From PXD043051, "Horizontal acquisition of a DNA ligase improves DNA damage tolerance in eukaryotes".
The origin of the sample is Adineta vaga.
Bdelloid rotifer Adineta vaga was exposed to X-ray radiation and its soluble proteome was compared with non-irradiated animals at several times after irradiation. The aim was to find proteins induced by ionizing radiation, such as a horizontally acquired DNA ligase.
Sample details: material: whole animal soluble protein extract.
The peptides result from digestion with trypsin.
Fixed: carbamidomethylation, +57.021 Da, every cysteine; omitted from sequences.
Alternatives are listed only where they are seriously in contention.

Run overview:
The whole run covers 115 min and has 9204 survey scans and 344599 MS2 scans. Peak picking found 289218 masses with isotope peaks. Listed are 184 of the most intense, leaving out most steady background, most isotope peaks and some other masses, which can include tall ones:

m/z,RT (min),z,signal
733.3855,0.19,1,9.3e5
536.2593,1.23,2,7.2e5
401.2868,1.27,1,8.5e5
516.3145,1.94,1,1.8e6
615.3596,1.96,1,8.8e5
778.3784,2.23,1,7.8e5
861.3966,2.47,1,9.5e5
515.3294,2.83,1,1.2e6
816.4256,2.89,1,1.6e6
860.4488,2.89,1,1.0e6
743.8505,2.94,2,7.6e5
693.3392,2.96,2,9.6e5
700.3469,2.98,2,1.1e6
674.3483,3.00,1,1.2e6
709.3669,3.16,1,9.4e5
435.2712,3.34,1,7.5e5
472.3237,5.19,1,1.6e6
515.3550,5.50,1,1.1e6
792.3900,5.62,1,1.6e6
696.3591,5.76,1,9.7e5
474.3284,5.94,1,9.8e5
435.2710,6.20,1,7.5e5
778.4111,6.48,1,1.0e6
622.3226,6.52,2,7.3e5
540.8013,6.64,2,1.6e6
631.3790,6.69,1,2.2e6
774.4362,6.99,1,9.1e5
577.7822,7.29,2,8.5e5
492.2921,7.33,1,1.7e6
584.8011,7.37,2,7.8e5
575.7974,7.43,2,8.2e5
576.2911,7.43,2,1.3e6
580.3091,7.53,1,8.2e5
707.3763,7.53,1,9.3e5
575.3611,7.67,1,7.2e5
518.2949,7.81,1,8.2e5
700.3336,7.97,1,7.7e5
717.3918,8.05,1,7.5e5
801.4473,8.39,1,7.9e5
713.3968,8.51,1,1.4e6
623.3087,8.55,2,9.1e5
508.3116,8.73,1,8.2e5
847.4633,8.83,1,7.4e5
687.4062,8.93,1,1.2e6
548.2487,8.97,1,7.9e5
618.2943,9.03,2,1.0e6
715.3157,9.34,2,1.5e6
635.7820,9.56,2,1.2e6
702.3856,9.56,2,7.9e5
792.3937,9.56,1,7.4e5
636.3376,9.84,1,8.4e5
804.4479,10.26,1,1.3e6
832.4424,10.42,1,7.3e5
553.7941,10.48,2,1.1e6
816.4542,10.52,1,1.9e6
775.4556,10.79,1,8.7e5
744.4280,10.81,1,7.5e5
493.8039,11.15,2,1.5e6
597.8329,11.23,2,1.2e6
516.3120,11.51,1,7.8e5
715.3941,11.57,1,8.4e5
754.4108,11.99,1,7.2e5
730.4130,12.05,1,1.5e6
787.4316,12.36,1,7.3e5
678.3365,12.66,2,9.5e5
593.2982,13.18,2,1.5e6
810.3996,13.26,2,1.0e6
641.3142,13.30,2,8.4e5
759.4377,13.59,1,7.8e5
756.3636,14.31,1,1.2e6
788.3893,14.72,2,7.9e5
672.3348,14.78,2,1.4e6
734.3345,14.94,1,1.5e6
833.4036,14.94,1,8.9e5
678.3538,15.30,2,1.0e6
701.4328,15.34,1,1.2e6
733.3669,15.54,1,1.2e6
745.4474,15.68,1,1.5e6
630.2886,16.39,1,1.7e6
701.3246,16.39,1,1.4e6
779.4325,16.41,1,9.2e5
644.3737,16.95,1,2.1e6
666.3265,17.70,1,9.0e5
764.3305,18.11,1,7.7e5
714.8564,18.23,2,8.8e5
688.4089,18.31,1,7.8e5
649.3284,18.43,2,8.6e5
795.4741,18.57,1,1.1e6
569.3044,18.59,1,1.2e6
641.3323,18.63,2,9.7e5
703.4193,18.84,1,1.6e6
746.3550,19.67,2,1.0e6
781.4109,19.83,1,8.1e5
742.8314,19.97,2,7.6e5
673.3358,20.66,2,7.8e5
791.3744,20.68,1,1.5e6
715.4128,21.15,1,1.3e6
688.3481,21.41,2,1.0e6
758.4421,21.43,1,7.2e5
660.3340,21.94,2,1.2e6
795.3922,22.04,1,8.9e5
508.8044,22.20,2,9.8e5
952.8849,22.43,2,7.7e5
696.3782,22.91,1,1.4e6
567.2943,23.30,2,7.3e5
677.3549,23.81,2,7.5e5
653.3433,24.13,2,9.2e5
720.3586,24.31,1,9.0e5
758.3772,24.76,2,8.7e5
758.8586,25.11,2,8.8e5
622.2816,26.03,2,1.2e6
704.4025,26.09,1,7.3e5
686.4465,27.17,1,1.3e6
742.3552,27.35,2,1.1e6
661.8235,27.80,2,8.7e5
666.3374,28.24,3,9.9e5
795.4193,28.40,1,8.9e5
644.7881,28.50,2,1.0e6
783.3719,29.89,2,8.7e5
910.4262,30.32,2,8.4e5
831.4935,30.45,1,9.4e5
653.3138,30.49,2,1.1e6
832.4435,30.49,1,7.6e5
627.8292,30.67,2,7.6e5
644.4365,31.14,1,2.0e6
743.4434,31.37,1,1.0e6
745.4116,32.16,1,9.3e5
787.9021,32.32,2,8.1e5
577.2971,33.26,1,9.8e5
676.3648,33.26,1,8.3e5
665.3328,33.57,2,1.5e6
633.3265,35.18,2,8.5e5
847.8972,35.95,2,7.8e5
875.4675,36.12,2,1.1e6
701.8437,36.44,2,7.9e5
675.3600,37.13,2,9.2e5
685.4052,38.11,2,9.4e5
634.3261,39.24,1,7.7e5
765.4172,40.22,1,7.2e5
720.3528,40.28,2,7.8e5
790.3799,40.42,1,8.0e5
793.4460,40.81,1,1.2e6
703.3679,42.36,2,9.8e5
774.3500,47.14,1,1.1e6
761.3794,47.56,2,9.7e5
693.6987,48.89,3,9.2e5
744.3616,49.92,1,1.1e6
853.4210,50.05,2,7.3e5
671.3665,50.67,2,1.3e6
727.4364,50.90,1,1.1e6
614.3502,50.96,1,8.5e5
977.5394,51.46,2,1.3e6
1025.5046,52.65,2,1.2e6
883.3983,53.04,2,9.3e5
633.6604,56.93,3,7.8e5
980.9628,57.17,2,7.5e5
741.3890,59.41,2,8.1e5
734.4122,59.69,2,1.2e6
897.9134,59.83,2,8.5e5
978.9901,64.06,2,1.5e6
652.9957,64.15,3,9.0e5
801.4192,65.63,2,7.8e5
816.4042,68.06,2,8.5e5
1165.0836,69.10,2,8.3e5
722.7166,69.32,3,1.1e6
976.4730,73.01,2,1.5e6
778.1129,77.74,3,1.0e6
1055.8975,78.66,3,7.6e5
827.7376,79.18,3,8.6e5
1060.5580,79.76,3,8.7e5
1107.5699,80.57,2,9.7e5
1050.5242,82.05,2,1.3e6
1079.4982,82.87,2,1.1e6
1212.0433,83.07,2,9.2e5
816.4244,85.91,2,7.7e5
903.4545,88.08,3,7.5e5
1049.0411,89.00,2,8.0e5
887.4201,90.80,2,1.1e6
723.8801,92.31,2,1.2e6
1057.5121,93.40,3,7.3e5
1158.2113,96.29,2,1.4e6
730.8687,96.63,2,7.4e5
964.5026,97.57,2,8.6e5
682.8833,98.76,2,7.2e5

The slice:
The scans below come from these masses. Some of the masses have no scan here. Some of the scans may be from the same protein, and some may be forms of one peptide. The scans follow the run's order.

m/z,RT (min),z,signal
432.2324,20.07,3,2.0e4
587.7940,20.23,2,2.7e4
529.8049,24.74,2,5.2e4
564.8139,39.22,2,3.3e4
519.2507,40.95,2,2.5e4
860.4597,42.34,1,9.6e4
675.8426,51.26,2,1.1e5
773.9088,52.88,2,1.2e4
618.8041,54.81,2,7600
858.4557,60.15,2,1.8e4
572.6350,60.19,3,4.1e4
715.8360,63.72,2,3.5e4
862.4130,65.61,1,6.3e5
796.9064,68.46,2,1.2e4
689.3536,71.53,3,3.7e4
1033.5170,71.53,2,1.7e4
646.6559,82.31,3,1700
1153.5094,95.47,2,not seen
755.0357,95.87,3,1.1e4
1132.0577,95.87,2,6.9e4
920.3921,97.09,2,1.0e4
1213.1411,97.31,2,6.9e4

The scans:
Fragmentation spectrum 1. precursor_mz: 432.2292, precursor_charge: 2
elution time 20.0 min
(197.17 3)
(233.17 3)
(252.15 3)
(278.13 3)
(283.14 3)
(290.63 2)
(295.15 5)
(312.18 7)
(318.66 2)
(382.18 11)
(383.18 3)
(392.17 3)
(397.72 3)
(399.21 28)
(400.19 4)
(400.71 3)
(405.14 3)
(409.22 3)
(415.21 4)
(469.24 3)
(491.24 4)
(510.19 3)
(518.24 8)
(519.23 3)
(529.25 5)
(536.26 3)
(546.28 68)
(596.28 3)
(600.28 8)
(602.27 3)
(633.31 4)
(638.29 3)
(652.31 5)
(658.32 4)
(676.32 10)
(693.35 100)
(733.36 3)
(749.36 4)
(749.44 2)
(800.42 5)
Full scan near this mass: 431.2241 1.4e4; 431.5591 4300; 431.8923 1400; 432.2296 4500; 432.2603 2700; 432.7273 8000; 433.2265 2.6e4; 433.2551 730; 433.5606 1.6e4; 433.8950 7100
Best hit: GIFFSHR
How sure: strong, 85%
Assigned peaks: 312.18 = y2, 399.21 = y3, 546.28 = y4, 693.35 = y5, 295.15 = y2-NH3, 382.18 = y3-NH3, 529.25 = y4-NH3, 676.32 = y5-NH3

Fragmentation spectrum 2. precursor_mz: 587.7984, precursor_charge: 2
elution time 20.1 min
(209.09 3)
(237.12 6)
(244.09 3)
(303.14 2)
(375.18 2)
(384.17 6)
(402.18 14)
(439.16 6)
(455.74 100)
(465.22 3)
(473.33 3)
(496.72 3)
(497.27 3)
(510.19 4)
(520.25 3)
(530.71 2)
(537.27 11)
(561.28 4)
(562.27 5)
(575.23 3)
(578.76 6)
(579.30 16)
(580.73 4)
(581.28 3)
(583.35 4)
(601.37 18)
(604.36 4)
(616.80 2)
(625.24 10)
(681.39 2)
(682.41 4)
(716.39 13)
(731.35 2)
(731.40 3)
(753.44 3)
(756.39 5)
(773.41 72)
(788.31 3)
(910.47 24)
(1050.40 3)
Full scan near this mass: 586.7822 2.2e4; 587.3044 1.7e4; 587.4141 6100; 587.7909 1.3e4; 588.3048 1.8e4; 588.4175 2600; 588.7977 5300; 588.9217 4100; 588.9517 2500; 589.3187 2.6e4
Best hit: TYHGDEALLR
How sure: very strong, 99%
Assigned peaks: 601.37 = y5, 716.39 = y6, 773.41 = y7, 910.47 = y8, 455.74 = y8++, 537.27 = y9++, 402.18 = b3, 583.35 = y5-H2O, 756.39 = y7-NH3, 384.17 = b3-H2O, 237.12 = a2, 439.16 = internal HGDE

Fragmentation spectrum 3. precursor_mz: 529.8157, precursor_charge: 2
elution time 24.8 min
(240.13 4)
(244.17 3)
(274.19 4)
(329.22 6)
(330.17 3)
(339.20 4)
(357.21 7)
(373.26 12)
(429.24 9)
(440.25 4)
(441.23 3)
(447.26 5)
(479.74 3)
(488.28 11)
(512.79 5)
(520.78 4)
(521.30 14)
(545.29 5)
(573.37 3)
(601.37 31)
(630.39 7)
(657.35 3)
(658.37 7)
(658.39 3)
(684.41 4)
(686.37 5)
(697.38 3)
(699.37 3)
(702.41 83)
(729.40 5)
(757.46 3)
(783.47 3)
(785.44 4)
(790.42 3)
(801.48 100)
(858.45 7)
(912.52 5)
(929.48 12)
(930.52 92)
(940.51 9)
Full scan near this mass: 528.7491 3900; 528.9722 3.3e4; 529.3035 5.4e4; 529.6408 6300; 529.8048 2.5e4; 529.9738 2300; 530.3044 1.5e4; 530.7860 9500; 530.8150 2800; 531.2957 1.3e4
Best hit: KEVTLDVVR
How sure: very strong, 99%
Assigned peaks: 274.19 = y2, 373.26 = y3, 488.28 = y4, 601.37 = y5, 702.41 = y6, 801.48 = y7, 930.52 = y8, 357.21 = b3, 686.37 = b6, 785.44 = b7, 684.41 = y6-H2O, 783.47 = y7-H2O, 912.52 = y8-H2O, 240.13 = b2-H2O, 339.20 = b3-H2O, 440.25 = b4-H2O, 441.23 = b4-NH3, 329.22 = a3, 521.30 = prec-NH3++, 330.17 = internal EVT, 429.24 = internal VTLD

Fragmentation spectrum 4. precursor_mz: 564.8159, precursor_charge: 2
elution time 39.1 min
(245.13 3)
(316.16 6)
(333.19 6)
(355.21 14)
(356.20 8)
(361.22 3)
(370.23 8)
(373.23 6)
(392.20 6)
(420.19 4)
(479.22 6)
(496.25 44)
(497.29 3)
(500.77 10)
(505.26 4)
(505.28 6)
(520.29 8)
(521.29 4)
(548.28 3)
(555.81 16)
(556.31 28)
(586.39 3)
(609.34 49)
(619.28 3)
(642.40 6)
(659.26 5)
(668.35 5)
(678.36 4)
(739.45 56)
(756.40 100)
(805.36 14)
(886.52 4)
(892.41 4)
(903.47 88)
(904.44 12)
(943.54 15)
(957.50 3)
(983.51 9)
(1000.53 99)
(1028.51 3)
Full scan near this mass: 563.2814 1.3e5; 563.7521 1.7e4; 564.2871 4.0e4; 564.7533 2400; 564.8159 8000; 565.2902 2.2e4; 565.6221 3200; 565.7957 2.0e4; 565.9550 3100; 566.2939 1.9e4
Best hit: KPFFLYTGR
How sure: very strong, 99%
Assigned peaks: 333.19 = y3, 496.25 = y4, 609.34 = y5, 756.40 = y6, 903.47 = y7, 1000.53 = y8, 500.77 = y8++, 373.23 = b3, 520.29 = b4, 316.16 = y3-NH3, 479.22 = y4-NH3, 983.51 = y8-NH3, 355.21 = b3-H2O, 356.20 = b3-NH3, 555.81 = prec-H2O++, 556.31 = prec-NH3++, 245.13 = internal PF, 505.28 = internal PFFL, 668.35 = internal PFFLY

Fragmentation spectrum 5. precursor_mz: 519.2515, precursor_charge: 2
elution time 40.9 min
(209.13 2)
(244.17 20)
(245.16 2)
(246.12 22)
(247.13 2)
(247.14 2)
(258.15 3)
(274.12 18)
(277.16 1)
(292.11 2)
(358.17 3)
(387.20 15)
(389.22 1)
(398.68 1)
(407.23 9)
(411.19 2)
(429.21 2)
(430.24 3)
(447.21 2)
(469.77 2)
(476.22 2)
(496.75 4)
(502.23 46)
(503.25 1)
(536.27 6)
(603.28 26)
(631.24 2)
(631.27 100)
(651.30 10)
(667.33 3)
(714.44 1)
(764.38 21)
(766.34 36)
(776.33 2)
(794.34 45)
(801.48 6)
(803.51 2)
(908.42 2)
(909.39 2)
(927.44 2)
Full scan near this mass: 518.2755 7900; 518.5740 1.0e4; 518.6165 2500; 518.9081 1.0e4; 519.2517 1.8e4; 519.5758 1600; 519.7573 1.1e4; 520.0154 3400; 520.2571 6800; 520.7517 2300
Best hit: no confident match

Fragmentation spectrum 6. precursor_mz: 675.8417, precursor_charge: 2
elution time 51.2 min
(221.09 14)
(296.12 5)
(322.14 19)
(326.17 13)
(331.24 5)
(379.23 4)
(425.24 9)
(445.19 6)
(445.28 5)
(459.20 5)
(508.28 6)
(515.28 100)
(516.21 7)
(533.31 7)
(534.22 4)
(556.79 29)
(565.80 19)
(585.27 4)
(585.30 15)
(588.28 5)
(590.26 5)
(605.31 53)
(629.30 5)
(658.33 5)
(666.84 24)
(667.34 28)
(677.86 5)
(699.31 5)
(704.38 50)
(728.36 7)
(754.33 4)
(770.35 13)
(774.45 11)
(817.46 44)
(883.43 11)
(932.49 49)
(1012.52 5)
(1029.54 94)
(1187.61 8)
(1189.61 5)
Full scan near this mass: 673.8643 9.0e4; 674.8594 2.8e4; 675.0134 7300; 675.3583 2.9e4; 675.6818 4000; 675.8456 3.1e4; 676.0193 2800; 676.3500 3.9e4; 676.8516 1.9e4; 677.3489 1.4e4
Best hit: YGTPDLVCNALK
How sure: moderate, 75%
Assigned peaks: 331.24 = y3, 445.28 = y4, 605.31 = y5, 704.38 = y6, 817.46 = y7, 932.49 = y8, 1029.54 = y9, 515.28 = y9++, 565.80 = y10++, 1187.61 = y11, 221.09 = b2, 322.14 = b3, 534.22 = b5, 588.28 = y5-NH3, 1012.52 = y9-NH3, 556.79 = y10-H2O++, 585.30 = y11-H2O++, 516.21 = b5-H2O, 629.30 = b6-H2O, 728.36 = b7-H2O, 666.84 = prec-H2O++, 326.17 = internal PDL, 425.24 = internal PDLV, 459.20 = internal CNAL, 585.27 = internal PDLVC, 699.31 = internal PDLVCN, 667.34 = prec-H2O++ isotope

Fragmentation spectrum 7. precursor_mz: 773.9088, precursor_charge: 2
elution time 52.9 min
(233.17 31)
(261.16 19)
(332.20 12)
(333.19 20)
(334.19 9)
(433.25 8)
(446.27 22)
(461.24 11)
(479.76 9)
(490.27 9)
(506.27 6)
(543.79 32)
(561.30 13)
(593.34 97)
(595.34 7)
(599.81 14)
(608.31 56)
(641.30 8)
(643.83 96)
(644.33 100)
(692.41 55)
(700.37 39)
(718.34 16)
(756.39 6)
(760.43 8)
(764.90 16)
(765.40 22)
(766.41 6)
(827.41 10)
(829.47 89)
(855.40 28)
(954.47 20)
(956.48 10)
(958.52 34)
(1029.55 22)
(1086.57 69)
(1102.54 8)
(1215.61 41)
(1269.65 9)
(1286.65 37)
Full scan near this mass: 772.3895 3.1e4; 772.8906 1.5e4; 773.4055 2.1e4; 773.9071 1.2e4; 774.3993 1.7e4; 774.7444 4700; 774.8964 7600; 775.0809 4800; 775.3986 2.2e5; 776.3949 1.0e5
Best hit: FIAEGAEHVFITGR
How sure: strong, 90%
Other possibilities: FLAEGAEHVFITGR, very weak, 10%
The sequence fits with Ile and with Leu.
Assigned peaks for the leading candidate: 333.19 = y3, 446.27 = y4, 593.34 = y5, 692.41 = y6, 829.47 = y7, 958.52 = y8, 479.76 = y8++, 1029.55 = y9, 1086.57 = y10, 543.79 = y10++, 1215.61 = y11, 608.31 = y11++, 1286.65 = y12, 643.83 = y12++, 700.37 = y13++, 261.16 = b2, 332.20 = b3, 461.24 = b4, 718.34 = b7, 855.40 = b8, 954.47 = b9, 506.27 = y9-H2O++, 233.17 = a2, 827.41 = a8, 764.90 = prec-H2O++, 644.33 = y12++ isotope, 765.40 = prec-H2O++ isotope

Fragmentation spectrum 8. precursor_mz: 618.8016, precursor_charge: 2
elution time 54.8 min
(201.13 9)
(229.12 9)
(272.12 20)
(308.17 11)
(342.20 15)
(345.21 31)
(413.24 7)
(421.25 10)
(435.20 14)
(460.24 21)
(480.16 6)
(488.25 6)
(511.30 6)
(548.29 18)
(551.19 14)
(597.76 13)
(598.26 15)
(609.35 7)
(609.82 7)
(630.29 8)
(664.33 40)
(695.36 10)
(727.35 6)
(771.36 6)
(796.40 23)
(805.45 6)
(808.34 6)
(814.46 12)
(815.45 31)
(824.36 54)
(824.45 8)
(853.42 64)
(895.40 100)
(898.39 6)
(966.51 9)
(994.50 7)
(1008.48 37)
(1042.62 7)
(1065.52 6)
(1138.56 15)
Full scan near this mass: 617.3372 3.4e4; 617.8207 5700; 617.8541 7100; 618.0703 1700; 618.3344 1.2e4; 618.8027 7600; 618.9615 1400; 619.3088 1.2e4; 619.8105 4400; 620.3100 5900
Best hit: DIIACGFDPTK
How sure: very strong, 99%
Assigned peaks: 345.21 = y3, 460.24 = y4, 664.33 = y6, 824.36 = y7, 895.40 = y8, 1008.48 = y9, 229.12 = b2, 342.20 = b3, 413.24 = b4, 630.29 = b6, 201.13 = a2, 480.16 = internal CGFD

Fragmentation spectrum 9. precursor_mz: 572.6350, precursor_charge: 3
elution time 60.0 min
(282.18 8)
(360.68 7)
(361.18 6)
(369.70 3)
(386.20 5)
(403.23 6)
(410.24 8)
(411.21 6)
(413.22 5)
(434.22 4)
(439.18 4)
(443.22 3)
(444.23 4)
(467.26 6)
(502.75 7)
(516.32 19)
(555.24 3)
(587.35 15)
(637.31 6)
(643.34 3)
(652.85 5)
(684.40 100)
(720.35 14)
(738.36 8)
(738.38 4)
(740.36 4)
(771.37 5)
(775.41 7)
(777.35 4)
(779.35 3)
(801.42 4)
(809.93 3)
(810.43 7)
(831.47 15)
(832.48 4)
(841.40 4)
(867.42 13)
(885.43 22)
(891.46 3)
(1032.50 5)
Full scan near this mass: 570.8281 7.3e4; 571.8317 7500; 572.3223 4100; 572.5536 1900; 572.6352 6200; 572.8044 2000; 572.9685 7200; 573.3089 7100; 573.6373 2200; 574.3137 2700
Best hit: PALMHSTFFPALQGAK
How sure: very strong, 99%
Assigned peaks: 403.23 = y4, 516.32 = y5, 587.35 = y6, 684.40 = y7, 831.47 = y8, 809.93 = y15++, 413.22 = b4, 637.31 = b6, 738.36 = b7, 885.43 = b8, 443.22 = b8++, 1032.50 = b9, 386.20 = y4-NH3, 643.34 = y12-H2O++, 801.42 = y15-NH3++, 720.35 = b7-H2O, 360.68 = b7-H2O++, 867.42 = b8-H2O, 434.22 = b8-H2O++, 410.24 = internal PALQ, 467.26 = internal PALQG

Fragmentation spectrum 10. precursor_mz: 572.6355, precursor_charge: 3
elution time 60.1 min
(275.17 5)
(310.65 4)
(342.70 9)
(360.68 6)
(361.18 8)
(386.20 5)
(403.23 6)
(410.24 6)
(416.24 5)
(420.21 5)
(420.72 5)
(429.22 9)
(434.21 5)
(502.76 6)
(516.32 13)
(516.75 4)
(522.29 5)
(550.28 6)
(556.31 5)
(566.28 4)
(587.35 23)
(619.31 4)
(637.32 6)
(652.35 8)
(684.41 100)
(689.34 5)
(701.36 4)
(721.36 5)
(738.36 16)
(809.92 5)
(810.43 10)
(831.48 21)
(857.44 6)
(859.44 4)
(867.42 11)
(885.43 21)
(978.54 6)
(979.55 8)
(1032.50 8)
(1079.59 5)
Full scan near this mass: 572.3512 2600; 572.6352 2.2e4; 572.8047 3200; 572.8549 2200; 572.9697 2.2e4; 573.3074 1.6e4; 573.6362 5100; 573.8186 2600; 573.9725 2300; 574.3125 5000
The same precursor as scan 9 and at about the same time. The peaks in common include that scan's b8, b9, y4, y5, y6, y7, y8 and y15++.
Best hit: PALMHSTFFPALQGAK
How sure: very strong, 99%
Assigned peaks: 275.17 = y3, 403.23 = y4, 516.32 = y5, 587.35 = y6, 684.41 = y7, 342.70 = y7++, 831.48 = y8, 416.24 = y8++, 978.54 = y9, 1079.59 = y10, 652.35 = y12++, 809.92 = y15++, 550.28 = b5, 637.32 = b6, 738.36 = b7, 885.43 = b8, 1032.50 = b9, 516.75 = b9++, 721.36 = b13++, 386.20 = y4-NH3, 619.31 = b6-H2O, 360.68 = b7-H2O++, 867.42 = b8-H2O, 434.21 = b8-H2O++, 522.29 = a5, 857.44 = a8, 410.24 = internal PALQ, 810.43 = y15++ isotope

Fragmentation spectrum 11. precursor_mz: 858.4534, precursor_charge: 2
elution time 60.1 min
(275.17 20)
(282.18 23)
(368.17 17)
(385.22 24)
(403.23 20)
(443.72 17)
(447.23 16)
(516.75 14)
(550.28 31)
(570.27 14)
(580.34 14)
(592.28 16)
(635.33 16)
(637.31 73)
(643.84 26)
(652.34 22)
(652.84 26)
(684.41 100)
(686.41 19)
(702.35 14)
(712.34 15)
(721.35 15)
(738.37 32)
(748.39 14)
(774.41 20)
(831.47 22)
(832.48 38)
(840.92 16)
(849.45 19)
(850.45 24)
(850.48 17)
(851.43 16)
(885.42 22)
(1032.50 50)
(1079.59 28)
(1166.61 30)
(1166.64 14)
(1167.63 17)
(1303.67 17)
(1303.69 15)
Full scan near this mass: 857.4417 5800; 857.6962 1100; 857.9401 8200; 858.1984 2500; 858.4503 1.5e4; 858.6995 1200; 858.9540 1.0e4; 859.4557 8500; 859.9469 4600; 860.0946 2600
Same neutral mass as scan 10, at another charge and at about the same time. Recurring here: scan 10's b9, b9++, y3, y4, y7, y8, y10 and y12++.
Best hit: PALMHSTFFPALQGAK
How sure: very strong, 99%
Assigned peaks: 275.17 = y3, 403.23 = y4, 684.41 = y7, 831.47 = y8, 1079.59 = y10, 1166.61 = y11, 1303.67 = y12, 652.34 = y12++, 774.41 = y14++, 282.18 = b3, 550.28 = b5, 637.31 = b6, 738.37 = b7, 885.42 = b8, 1032.50 = b9, 516.75 = b9++, 385.22 = y4-H2O, 643.84 = y12-NH3++, 849.45 = prec-H2O++, 652.84 = y12++ isotope

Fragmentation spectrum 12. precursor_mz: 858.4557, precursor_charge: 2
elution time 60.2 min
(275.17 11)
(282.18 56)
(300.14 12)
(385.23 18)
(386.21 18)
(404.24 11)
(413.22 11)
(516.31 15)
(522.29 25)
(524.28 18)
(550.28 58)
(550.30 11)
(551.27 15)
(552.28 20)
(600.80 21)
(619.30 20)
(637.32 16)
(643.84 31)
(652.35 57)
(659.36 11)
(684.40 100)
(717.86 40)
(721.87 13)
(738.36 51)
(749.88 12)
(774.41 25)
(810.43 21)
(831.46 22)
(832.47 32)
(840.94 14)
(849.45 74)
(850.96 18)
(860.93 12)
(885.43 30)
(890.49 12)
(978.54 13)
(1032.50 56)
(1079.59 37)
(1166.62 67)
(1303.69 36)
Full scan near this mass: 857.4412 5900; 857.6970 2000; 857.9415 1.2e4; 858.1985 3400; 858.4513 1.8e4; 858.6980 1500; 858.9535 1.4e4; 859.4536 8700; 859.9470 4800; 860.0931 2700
Same precursor as scan 11 and at about the same time. The peaks in common include scan 11's y3, y7, y8, y10, y11, y12, y12++ and y14++.
Best hit: PALMHSTFFPALQGAK
How sure: very strong, 99%
Assigned peaks: 275.17 = y3, 516.31 = y5, 684.40 = y7, 831.46 = y8, 978.54 = y9, 1079.59 = y10, 1166.62 = y11, 1303.69 = y12, 652.35 = y12++, 717.86 = y13++, 774.41 = y14++, 282.18 = b3, 413.22 = b4, 550.28 = b5, 637.32 = b6, 738.36 = b7, 885.43 = b8, 1032.50 = b9, 600.80 = b11++, 749.88 = b14++, 386.21 = y4-NH3, 643.84 = y12-NH3++, 619.30 = b6-H2O, 385.23 = a4, 522.29 = a5, 849.45 = prec-H2O++

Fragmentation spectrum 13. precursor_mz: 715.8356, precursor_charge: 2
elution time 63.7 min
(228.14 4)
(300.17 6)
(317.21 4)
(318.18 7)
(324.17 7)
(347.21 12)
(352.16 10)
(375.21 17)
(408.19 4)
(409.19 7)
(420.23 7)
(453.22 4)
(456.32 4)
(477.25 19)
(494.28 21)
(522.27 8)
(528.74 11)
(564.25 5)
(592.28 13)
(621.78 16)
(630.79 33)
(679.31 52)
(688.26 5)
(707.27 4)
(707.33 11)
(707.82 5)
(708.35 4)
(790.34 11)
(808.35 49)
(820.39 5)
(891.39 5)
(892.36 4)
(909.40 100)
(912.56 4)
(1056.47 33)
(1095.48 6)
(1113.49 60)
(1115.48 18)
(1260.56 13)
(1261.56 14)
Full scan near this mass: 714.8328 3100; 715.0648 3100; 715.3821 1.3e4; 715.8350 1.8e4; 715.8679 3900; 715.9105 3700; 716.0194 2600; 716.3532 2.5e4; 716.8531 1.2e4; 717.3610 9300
Best hit: GIFGFTESDCIGK
How sure: very strong, 99%
Assigned peaks: 317.21 = y3, 477.25 = y4, 592.28 = y5, 679.31 = y6, 808.35 = y7, 909.40 = y8, 1056.47 = y9, 528.74 = y9++, 1113.49 = y10, 1260.56 = y11, 630.79 = y11++, 318.18 = b3, 375.21 = b4, 522.27 = b5, 790.34 = y7-H2O, 891.39 = y8-H2O, 1095.48 = y10-H2O, 621.78 = y11-H2O++, 300.17 = b3-H2O, 347.21 = a4, 494.28 = a5, 707.33 = prec-NH3++, 352.16 = internal FGF, 453.22 = internal FGFT, 1261.56 = y11 isotope

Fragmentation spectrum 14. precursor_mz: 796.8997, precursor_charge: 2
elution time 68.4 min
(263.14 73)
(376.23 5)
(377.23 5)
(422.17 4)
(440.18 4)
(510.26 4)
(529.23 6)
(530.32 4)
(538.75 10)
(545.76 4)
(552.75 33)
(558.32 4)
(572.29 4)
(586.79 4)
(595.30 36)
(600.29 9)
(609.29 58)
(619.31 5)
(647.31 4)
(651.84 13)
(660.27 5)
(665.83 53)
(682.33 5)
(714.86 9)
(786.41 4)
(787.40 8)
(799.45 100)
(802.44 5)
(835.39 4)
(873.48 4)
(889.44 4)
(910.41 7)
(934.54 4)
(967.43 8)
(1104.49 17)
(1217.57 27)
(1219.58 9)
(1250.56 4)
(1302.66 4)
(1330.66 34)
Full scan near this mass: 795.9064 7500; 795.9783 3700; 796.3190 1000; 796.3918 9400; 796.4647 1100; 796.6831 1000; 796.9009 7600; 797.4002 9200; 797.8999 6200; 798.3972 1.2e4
Best hit: GPSSEAMHLGHLIPF
How sure: very strong, 98%
Assigned peaks: 263.14 = y2, 376.23 = y3, 529.23 = b6, 660.27 = b7, 910.41 = b9, 967.43 = b10, 1104.49 = b11, 552.75 = b11++, 1217.57 = b12, 609.29 = b12++, 1330.66 = b13, 665.83 = b13++, 440.18 = b5-H2O, 600.29 = b12-H2O++, 1302.66 = a13

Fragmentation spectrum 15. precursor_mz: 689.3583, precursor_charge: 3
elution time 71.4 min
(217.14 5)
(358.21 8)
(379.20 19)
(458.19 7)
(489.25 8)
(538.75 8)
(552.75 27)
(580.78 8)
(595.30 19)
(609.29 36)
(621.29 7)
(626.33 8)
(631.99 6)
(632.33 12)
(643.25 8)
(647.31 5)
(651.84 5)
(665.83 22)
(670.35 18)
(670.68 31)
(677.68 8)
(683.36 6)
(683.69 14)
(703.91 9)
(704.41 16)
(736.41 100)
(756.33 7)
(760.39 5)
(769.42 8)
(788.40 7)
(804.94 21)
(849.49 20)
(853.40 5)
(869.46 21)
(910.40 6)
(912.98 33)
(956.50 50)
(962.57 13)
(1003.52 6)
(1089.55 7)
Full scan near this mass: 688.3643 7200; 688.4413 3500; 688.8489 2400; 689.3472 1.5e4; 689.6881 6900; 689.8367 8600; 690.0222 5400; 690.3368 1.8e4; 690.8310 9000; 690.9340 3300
Against scan 14, this peptide measures about 473.27 Da heavier. Shared peaks include that scan's b9, b11++, b12++ and b13++. Moved by the same mass: that scan's y2 to 736.41 (y6 here), y3 to 849.49 (y7 here).
Best hit: GPSSEAMHLGHLIPFIMTK
How sure: very strong, 99%
Assigned peaks: 379.20 = y3, 736.41 = y6, 849.49 = y7, 962.57 = y8, 703.91 = y12++, 769.42 = y13++, 804.94 = y14++, 869.46 = y15++, 912.98 = y16++, 956.50 = y17++, 670.35 = y18+++, 458.19 = b5, 910.40 = b9, 552.75 = b11++, 609.29 = b12++, 665.83 = b13++, 683.36 = prec-H2O+++, 683.69 = prec-NH3+++, 358.21 = internal IPF, 670.68 = y18+++ isotope

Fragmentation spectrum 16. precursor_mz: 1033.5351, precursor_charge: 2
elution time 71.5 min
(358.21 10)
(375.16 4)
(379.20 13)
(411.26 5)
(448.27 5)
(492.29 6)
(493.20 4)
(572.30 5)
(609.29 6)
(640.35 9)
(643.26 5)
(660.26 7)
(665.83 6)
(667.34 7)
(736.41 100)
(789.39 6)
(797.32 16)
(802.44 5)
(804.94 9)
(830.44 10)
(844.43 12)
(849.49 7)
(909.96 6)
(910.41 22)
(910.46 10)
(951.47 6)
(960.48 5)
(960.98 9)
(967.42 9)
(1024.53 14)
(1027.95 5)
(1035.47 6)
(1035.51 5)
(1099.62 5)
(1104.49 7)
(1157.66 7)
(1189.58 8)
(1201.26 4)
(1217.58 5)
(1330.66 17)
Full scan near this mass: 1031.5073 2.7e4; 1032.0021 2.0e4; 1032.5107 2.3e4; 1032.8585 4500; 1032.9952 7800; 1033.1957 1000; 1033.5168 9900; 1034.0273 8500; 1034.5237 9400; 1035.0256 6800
The same neutral mass as scan 15, at another charge and at about the same time. Shared peaks include scan 15's b9, b12++, b13++, y3, y6, y7 and y14++.
Best hit: GPSSEAMHLGHLIPFIMTK
How sure: very strong, 99%
Assigned peaks: 379.20 = y3, 492.29 = y4, 736.41 = y6, 849.49 = y7, 1099.62 = y9, 804.94 = y14++, 660.26 = b7, 797.32 = b8, 910.41 = b9, 967.42 = b10, 1104.49 = b11, 1217.58 = b12, 609.29 = b12++, 1330.66 = b13, 665.83 = b13++, 844.43 = b16++, 909.96 = b17++, 960.48 = b18++, 951.47 = b18-H2O++, 1189.58 = a12, 1024.53 = prec-H2O++, 358.21 = internal IPF, 960.98 = b18++ isotope

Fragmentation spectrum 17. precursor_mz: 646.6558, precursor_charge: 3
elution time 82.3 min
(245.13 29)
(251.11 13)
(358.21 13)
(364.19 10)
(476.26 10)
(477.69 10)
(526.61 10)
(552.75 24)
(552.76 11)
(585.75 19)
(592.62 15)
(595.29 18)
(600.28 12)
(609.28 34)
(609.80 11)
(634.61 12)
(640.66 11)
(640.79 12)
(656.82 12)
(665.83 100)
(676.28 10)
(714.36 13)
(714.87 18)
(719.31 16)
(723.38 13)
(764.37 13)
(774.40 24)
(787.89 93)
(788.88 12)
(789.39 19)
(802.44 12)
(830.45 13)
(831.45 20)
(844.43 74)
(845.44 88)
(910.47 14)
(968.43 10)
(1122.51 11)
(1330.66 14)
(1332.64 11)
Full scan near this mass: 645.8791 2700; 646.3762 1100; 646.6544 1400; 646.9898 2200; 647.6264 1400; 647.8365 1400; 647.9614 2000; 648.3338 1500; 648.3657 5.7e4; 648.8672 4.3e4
Compared with scan 15, this peptide measures about 128.11 Da lighter. Recurring here: scan 15's b11++, b12++ and b13++.
Best hit: GPSSEAMHLGHLIPFIMT
How sure: strong, 85%
Assigned peaks: 251.11 = y2, 364.19 = y3, 552.75 = b11++, 609.28 = b12++, 1330.66 = b13, 665.83 = b13++, 714.36 = b14++, 787.89 = b15++, 844.43 = b16++, 600.28 = b12-H2O++, 656.82 = b13-H2O++, 640.66 = prec-H2O+++, 358.21 = internal IPF, 714.87 = b14++ isotope

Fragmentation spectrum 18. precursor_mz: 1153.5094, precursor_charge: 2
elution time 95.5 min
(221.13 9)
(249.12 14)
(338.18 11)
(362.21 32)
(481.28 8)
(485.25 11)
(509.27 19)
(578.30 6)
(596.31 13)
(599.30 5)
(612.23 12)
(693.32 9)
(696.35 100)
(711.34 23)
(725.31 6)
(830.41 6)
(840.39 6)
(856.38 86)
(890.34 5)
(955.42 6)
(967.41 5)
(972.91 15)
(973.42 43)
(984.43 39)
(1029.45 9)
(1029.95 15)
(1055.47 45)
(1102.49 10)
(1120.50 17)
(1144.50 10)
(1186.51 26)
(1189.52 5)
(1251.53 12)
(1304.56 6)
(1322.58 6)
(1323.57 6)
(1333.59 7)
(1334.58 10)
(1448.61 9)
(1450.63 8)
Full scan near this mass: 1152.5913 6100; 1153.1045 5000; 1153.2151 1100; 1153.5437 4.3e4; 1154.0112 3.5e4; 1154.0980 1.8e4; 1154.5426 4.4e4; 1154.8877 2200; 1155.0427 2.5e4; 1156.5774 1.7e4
Best hit: TFIFSDFDFMAQCPNFYR
How sure: very strong, 99%
Assigned peaks: 338.18 = y2, 485.25 = y3, 599.30 = y4, 696.35 = y5, 856.38 = y6, 984.43 = y7, 1055.47 = y8, 1186.51 = y9, 1333.59 = y10, 1448.61 = y11, 972.91 = y15++, 1029.45 = y16++, 249.12 = b2, 362.21 = b3, 509.27 = b4, 596.31 = b5, 711.34 = b6, 973.42 = b8, 1120.50 = b9, 1251.53 = b10, 1322.58 = b11, 1450.63 = b12, 967.41 = y7-NH3, 578.30 = b5-H2O, 693.32 = b6-H2O, 840.39 = b7-H2O, 955.42 = b8-H2O, 1102.49 = b9-H2O, 1304.56 = b11-H2O, 221.13 = a2, 481.28 = a4, 1144.50 = prec-H2O++, 1029.95 = y16++ isotope, 1323.57 = b11 isotope, 1334.58 = y10 isotope

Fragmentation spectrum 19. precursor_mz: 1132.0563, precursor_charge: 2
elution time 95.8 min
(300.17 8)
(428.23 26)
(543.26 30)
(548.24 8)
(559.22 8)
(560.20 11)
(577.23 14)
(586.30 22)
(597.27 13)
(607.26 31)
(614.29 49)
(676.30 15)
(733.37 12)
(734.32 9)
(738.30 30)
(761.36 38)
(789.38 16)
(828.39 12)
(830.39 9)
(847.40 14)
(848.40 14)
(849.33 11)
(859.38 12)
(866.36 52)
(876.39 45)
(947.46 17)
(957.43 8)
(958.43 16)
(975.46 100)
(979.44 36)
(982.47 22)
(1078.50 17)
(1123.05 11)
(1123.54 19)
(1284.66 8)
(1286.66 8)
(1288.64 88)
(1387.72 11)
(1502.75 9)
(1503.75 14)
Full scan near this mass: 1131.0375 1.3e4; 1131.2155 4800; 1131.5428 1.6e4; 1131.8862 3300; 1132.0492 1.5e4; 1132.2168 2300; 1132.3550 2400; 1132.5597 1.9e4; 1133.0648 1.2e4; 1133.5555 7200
Best hit: WLQDAFDVPLVIQMTDDEK
How sure: very strong, 99%
Assigned peaks: 607.26 = y5, 738.30 = y6, 866.36 = y7, 979.44 = y8, 1078.50 = y9, 1288.64 = y11, 1387.72 = y12, 1502.75 = y13, 982.47 = y17++, 300.17 = b2, 428.23 = b3, 543.26 = b4, 614.29 = b5, 761.36 = b6, 876.39 = b7, 975.46 = b8, 1284.66 = b11, 849.33 = y7-NH3, 597.27 = b5-NH3, 859.38 = b7-NH3, 958.43 = b8-NH3, 586.30 = a5, 733.37 = a6, 947.46 = a8, 1123.05 = prec-H2O++, 1123.54 = prec-NH3++, 1503.75 = y13 isotope

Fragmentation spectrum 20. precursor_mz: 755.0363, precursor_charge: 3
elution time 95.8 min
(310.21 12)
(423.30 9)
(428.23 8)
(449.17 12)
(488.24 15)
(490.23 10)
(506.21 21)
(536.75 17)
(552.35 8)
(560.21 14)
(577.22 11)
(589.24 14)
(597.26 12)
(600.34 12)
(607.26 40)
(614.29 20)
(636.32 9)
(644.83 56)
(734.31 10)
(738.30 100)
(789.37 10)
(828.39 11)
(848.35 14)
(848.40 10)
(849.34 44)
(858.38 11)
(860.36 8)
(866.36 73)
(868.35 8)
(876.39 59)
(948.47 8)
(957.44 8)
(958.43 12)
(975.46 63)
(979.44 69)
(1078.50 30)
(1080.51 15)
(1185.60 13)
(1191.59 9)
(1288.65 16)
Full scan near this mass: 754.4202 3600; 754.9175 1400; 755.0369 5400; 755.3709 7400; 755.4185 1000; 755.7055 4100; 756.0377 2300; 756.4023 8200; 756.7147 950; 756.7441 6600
The same neutral mass as scan 19, in a different charge state and at about the same time. Recurring here: scan 19's b7, b8, y5, y6, y7, y8, y9 and y11.
Best hit: WLQDAFDVPLVIQMTDDEK
How sure: very strong, 99%
Assigned peaks: 506.21 = y4, 607.26 = y5, 738.30 = y6, 866.36 = y7, 979.44 = y8, 490.23 = y8++, 1078.50 = y9, 1191.59 = y10, 1288.65 = y11, 644.83 = y11++, 428.23 = b3, 614.29 = b5, 876.39 = b7, 975.46 = b8, 1185.60 = b10, 589.24 = y5-H2O, 848.35 = y7-H2O, 849.34 = y7-NH3, 636.32 = y11-NH3++, 597.26 = b5-NH3, 858.38 = b7-H2O, 957.44 = b8-H2O, 958.43 = b8-NH3, 310.21 = internal VPL, 423.30 = internal PLVI, 449.17 = internal DAFD

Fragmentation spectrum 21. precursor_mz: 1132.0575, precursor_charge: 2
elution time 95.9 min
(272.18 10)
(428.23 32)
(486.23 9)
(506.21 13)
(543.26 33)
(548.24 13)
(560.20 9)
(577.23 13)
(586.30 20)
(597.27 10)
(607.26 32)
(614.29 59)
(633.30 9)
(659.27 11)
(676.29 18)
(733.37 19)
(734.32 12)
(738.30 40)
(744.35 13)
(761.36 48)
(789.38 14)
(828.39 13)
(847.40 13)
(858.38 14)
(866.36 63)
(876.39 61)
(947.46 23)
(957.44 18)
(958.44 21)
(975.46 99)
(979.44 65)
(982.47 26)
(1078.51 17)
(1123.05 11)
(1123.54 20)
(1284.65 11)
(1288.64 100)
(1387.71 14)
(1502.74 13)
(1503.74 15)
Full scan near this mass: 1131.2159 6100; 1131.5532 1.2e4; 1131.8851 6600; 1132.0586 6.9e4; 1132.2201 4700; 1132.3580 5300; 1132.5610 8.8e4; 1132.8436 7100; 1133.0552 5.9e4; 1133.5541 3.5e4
Same precursor as scan 19 and at about the same time. The peaks in common include that scan's y6, y7, y8, y9, y11, y12, y13 and y17++.
Best hit: WLQDAFDVPLVIQMTDDEK
How sure: very strong, 99%
Assigned peaks: 506.21 = y4, 607.26 = y5, 738.30 = y6, 866.36 = y7, 979.44 = y8, 1078.51 = y9, 1288.64 = y11, 1387.71 = y12, 1502.74 = y13, 982.47 = y17++, 428.23 = b3, 543.26 = b4, 614.29 = b5, 761.36 = b6, 876.39 = b7, 975.46 = b8, 1284.65 = b11, 597.27 = b5-NH3, 858.38 = b7-H2O, 957.44 = b8-H2O, 272.18 = a2, 586.30 = a5, 733.37 = a6, 947.46 = a8, 1123.05 = prec-H2O++, 1123.54 = prec-NH3++, 958.44 = b8-H2O isotope, 1503.74 = y13 isotope

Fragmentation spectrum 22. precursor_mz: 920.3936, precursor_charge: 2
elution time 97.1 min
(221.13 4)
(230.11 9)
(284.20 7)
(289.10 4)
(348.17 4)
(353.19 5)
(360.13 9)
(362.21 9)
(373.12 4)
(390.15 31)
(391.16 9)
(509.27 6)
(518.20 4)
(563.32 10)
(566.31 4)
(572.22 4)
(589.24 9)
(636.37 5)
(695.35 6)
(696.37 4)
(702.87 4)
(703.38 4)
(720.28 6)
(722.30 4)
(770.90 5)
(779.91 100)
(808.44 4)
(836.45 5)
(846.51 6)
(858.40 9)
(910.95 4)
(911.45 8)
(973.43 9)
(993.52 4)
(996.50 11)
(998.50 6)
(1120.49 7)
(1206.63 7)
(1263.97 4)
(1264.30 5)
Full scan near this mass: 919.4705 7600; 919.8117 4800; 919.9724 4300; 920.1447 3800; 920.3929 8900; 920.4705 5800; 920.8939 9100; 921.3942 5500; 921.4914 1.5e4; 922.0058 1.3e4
Compared with scan 18, this peptide measures about 466.23 Da lighter. Shared peaks include that scan's b3, b4, b8 and b9. Shifted by that mass: that scan's y5 to 230.11 (y2 here), y6 to 390.15 (y3 here), y7 to 518.20 (y4 here), y8 to 589.24 (y5 here), y9 to 720.28 (y6 here).
Best hit: TFIFSDFDFMAQCPN
How sure: very strong, 99%
Assigned peaks: 230.11 = y2, 390.15 = y3, 518.20 = y4, 589.24 = y5, 720.28 = y6, 362.21 = b3, 509.27 = b4, 858.40 = b7, 973.43 = b8, 1120.49 = b9, 373.12 = y3-NH3, 572.22 = y5-NH3, 221.13 = a2, 360.13 = internal AQC

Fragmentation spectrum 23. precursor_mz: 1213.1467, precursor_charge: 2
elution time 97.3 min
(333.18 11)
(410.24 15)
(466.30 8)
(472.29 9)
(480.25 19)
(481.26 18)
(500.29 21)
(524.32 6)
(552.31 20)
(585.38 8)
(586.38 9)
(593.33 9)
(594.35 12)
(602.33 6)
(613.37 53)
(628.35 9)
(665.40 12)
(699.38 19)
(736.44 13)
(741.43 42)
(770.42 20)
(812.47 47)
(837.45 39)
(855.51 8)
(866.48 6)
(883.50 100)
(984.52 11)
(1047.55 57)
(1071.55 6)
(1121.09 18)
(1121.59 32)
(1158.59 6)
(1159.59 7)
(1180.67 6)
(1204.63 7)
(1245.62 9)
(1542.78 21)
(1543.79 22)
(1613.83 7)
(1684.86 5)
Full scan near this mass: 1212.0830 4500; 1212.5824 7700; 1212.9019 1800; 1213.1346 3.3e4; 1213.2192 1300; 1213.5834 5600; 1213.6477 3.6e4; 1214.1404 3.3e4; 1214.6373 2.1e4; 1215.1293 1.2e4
Best hit: no reliable match

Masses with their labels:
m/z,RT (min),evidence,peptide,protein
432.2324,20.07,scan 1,GIFFSHR,"Tryptophan--tRNA ligase, cytoplasmic (A0A815DPG2)"
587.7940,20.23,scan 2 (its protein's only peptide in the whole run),TYHGDEALLR,Cytosine deaminase (A0A814P8A0) (rests on one peptide)
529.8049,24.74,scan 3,KEVTLDVVR,"Tryptophan--tRNA ligase, cytoplasmic (A0A815DPG2)"
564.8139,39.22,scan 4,KPFFLYTGR,"Tryptophan--tRNA ligase, cytoplasmic (A0A815DPG2)"
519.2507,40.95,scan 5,unknown,-
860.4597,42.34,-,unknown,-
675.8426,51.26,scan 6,YGTPDLVCNALK (uncertain),-
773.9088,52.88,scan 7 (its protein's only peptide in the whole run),FIAEGAEHVFITGR,3-ketoacyl-[acyl-carrier-protein] reductase beta subunit (A0A815F8G4) (rests on one peptide)
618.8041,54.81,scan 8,DIIACGFDPTK,"Tryptophan--tRNA ligase, cytoplasmic (A0A815DPG2)"
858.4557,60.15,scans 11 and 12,PALMHSTFFPALQGAK,"Tryptophan--tRNA ligase, cytoplasmic (A0A815DPG2)"
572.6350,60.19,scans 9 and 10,PALMHSTFFPALQGAK,"Tryptophan--tRNA ligase, cytoplasmic (A0A815DPG2)"
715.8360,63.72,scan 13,GIFGFTESDCIGK,"Tryptophan--tRNA ligase, cytoplasmic (A0A815DPG2)"
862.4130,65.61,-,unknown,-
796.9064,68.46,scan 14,GPSSEAMHLGHLIPF,"Tryptophan--tRNA ligase, cytoplasmic (A0A815DPG2)"
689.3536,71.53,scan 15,GPSSEAMHLGHLIPFIMTK,"Tryptophan--tRNA ligase, cytoplasmic (A0A815DPG2)"
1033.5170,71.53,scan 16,GPSSEAMHLGHLIPFIMTK,"Tryptophan--tRNA ligase, cytoplasmic (A0A815DPG2)"
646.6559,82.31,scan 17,GPSSEAMHLGHLIPFIMT,"Tryptophan--tRNA ligase, cytoplasmic (A0A815DPG2)"
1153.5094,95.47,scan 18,TFIFSDFDFMAQCPNFYR,"Tryptophan--tRNA ligase, cytoplasmic (A0A815DPG2)"
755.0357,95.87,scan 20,WLQDAFDVPLVIQMTDDEK,"a variant or close relative of Tryptophan--tRNA ligase, cytoplasmic (A0A815DPG2)"
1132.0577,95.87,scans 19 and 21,WLQDAFDVPLVIQMTDDEK,"a variant or close relative of Tryptophan--tRNA ligase, cytoplasmic (A0A815DPG2)"
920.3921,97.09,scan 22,TFIFSDFDFMAQCPN,"Tryptophan--tRNA ligase, cytoplasmic (A0A815DPG2)"
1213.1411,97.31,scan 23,unknown,-

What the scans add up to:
- Scans 1, 3, 4, 8, 9, 10, 11, 12, 13, 14, 15, 16, 17, 18, 19, 20, 21 and 22: 12 peptides of Tryptophan--tRNA ligase, cytoplasmic (EDS130_LOCUS30603, A0A815DPG2, Adineta ricciae) or of its close relatives.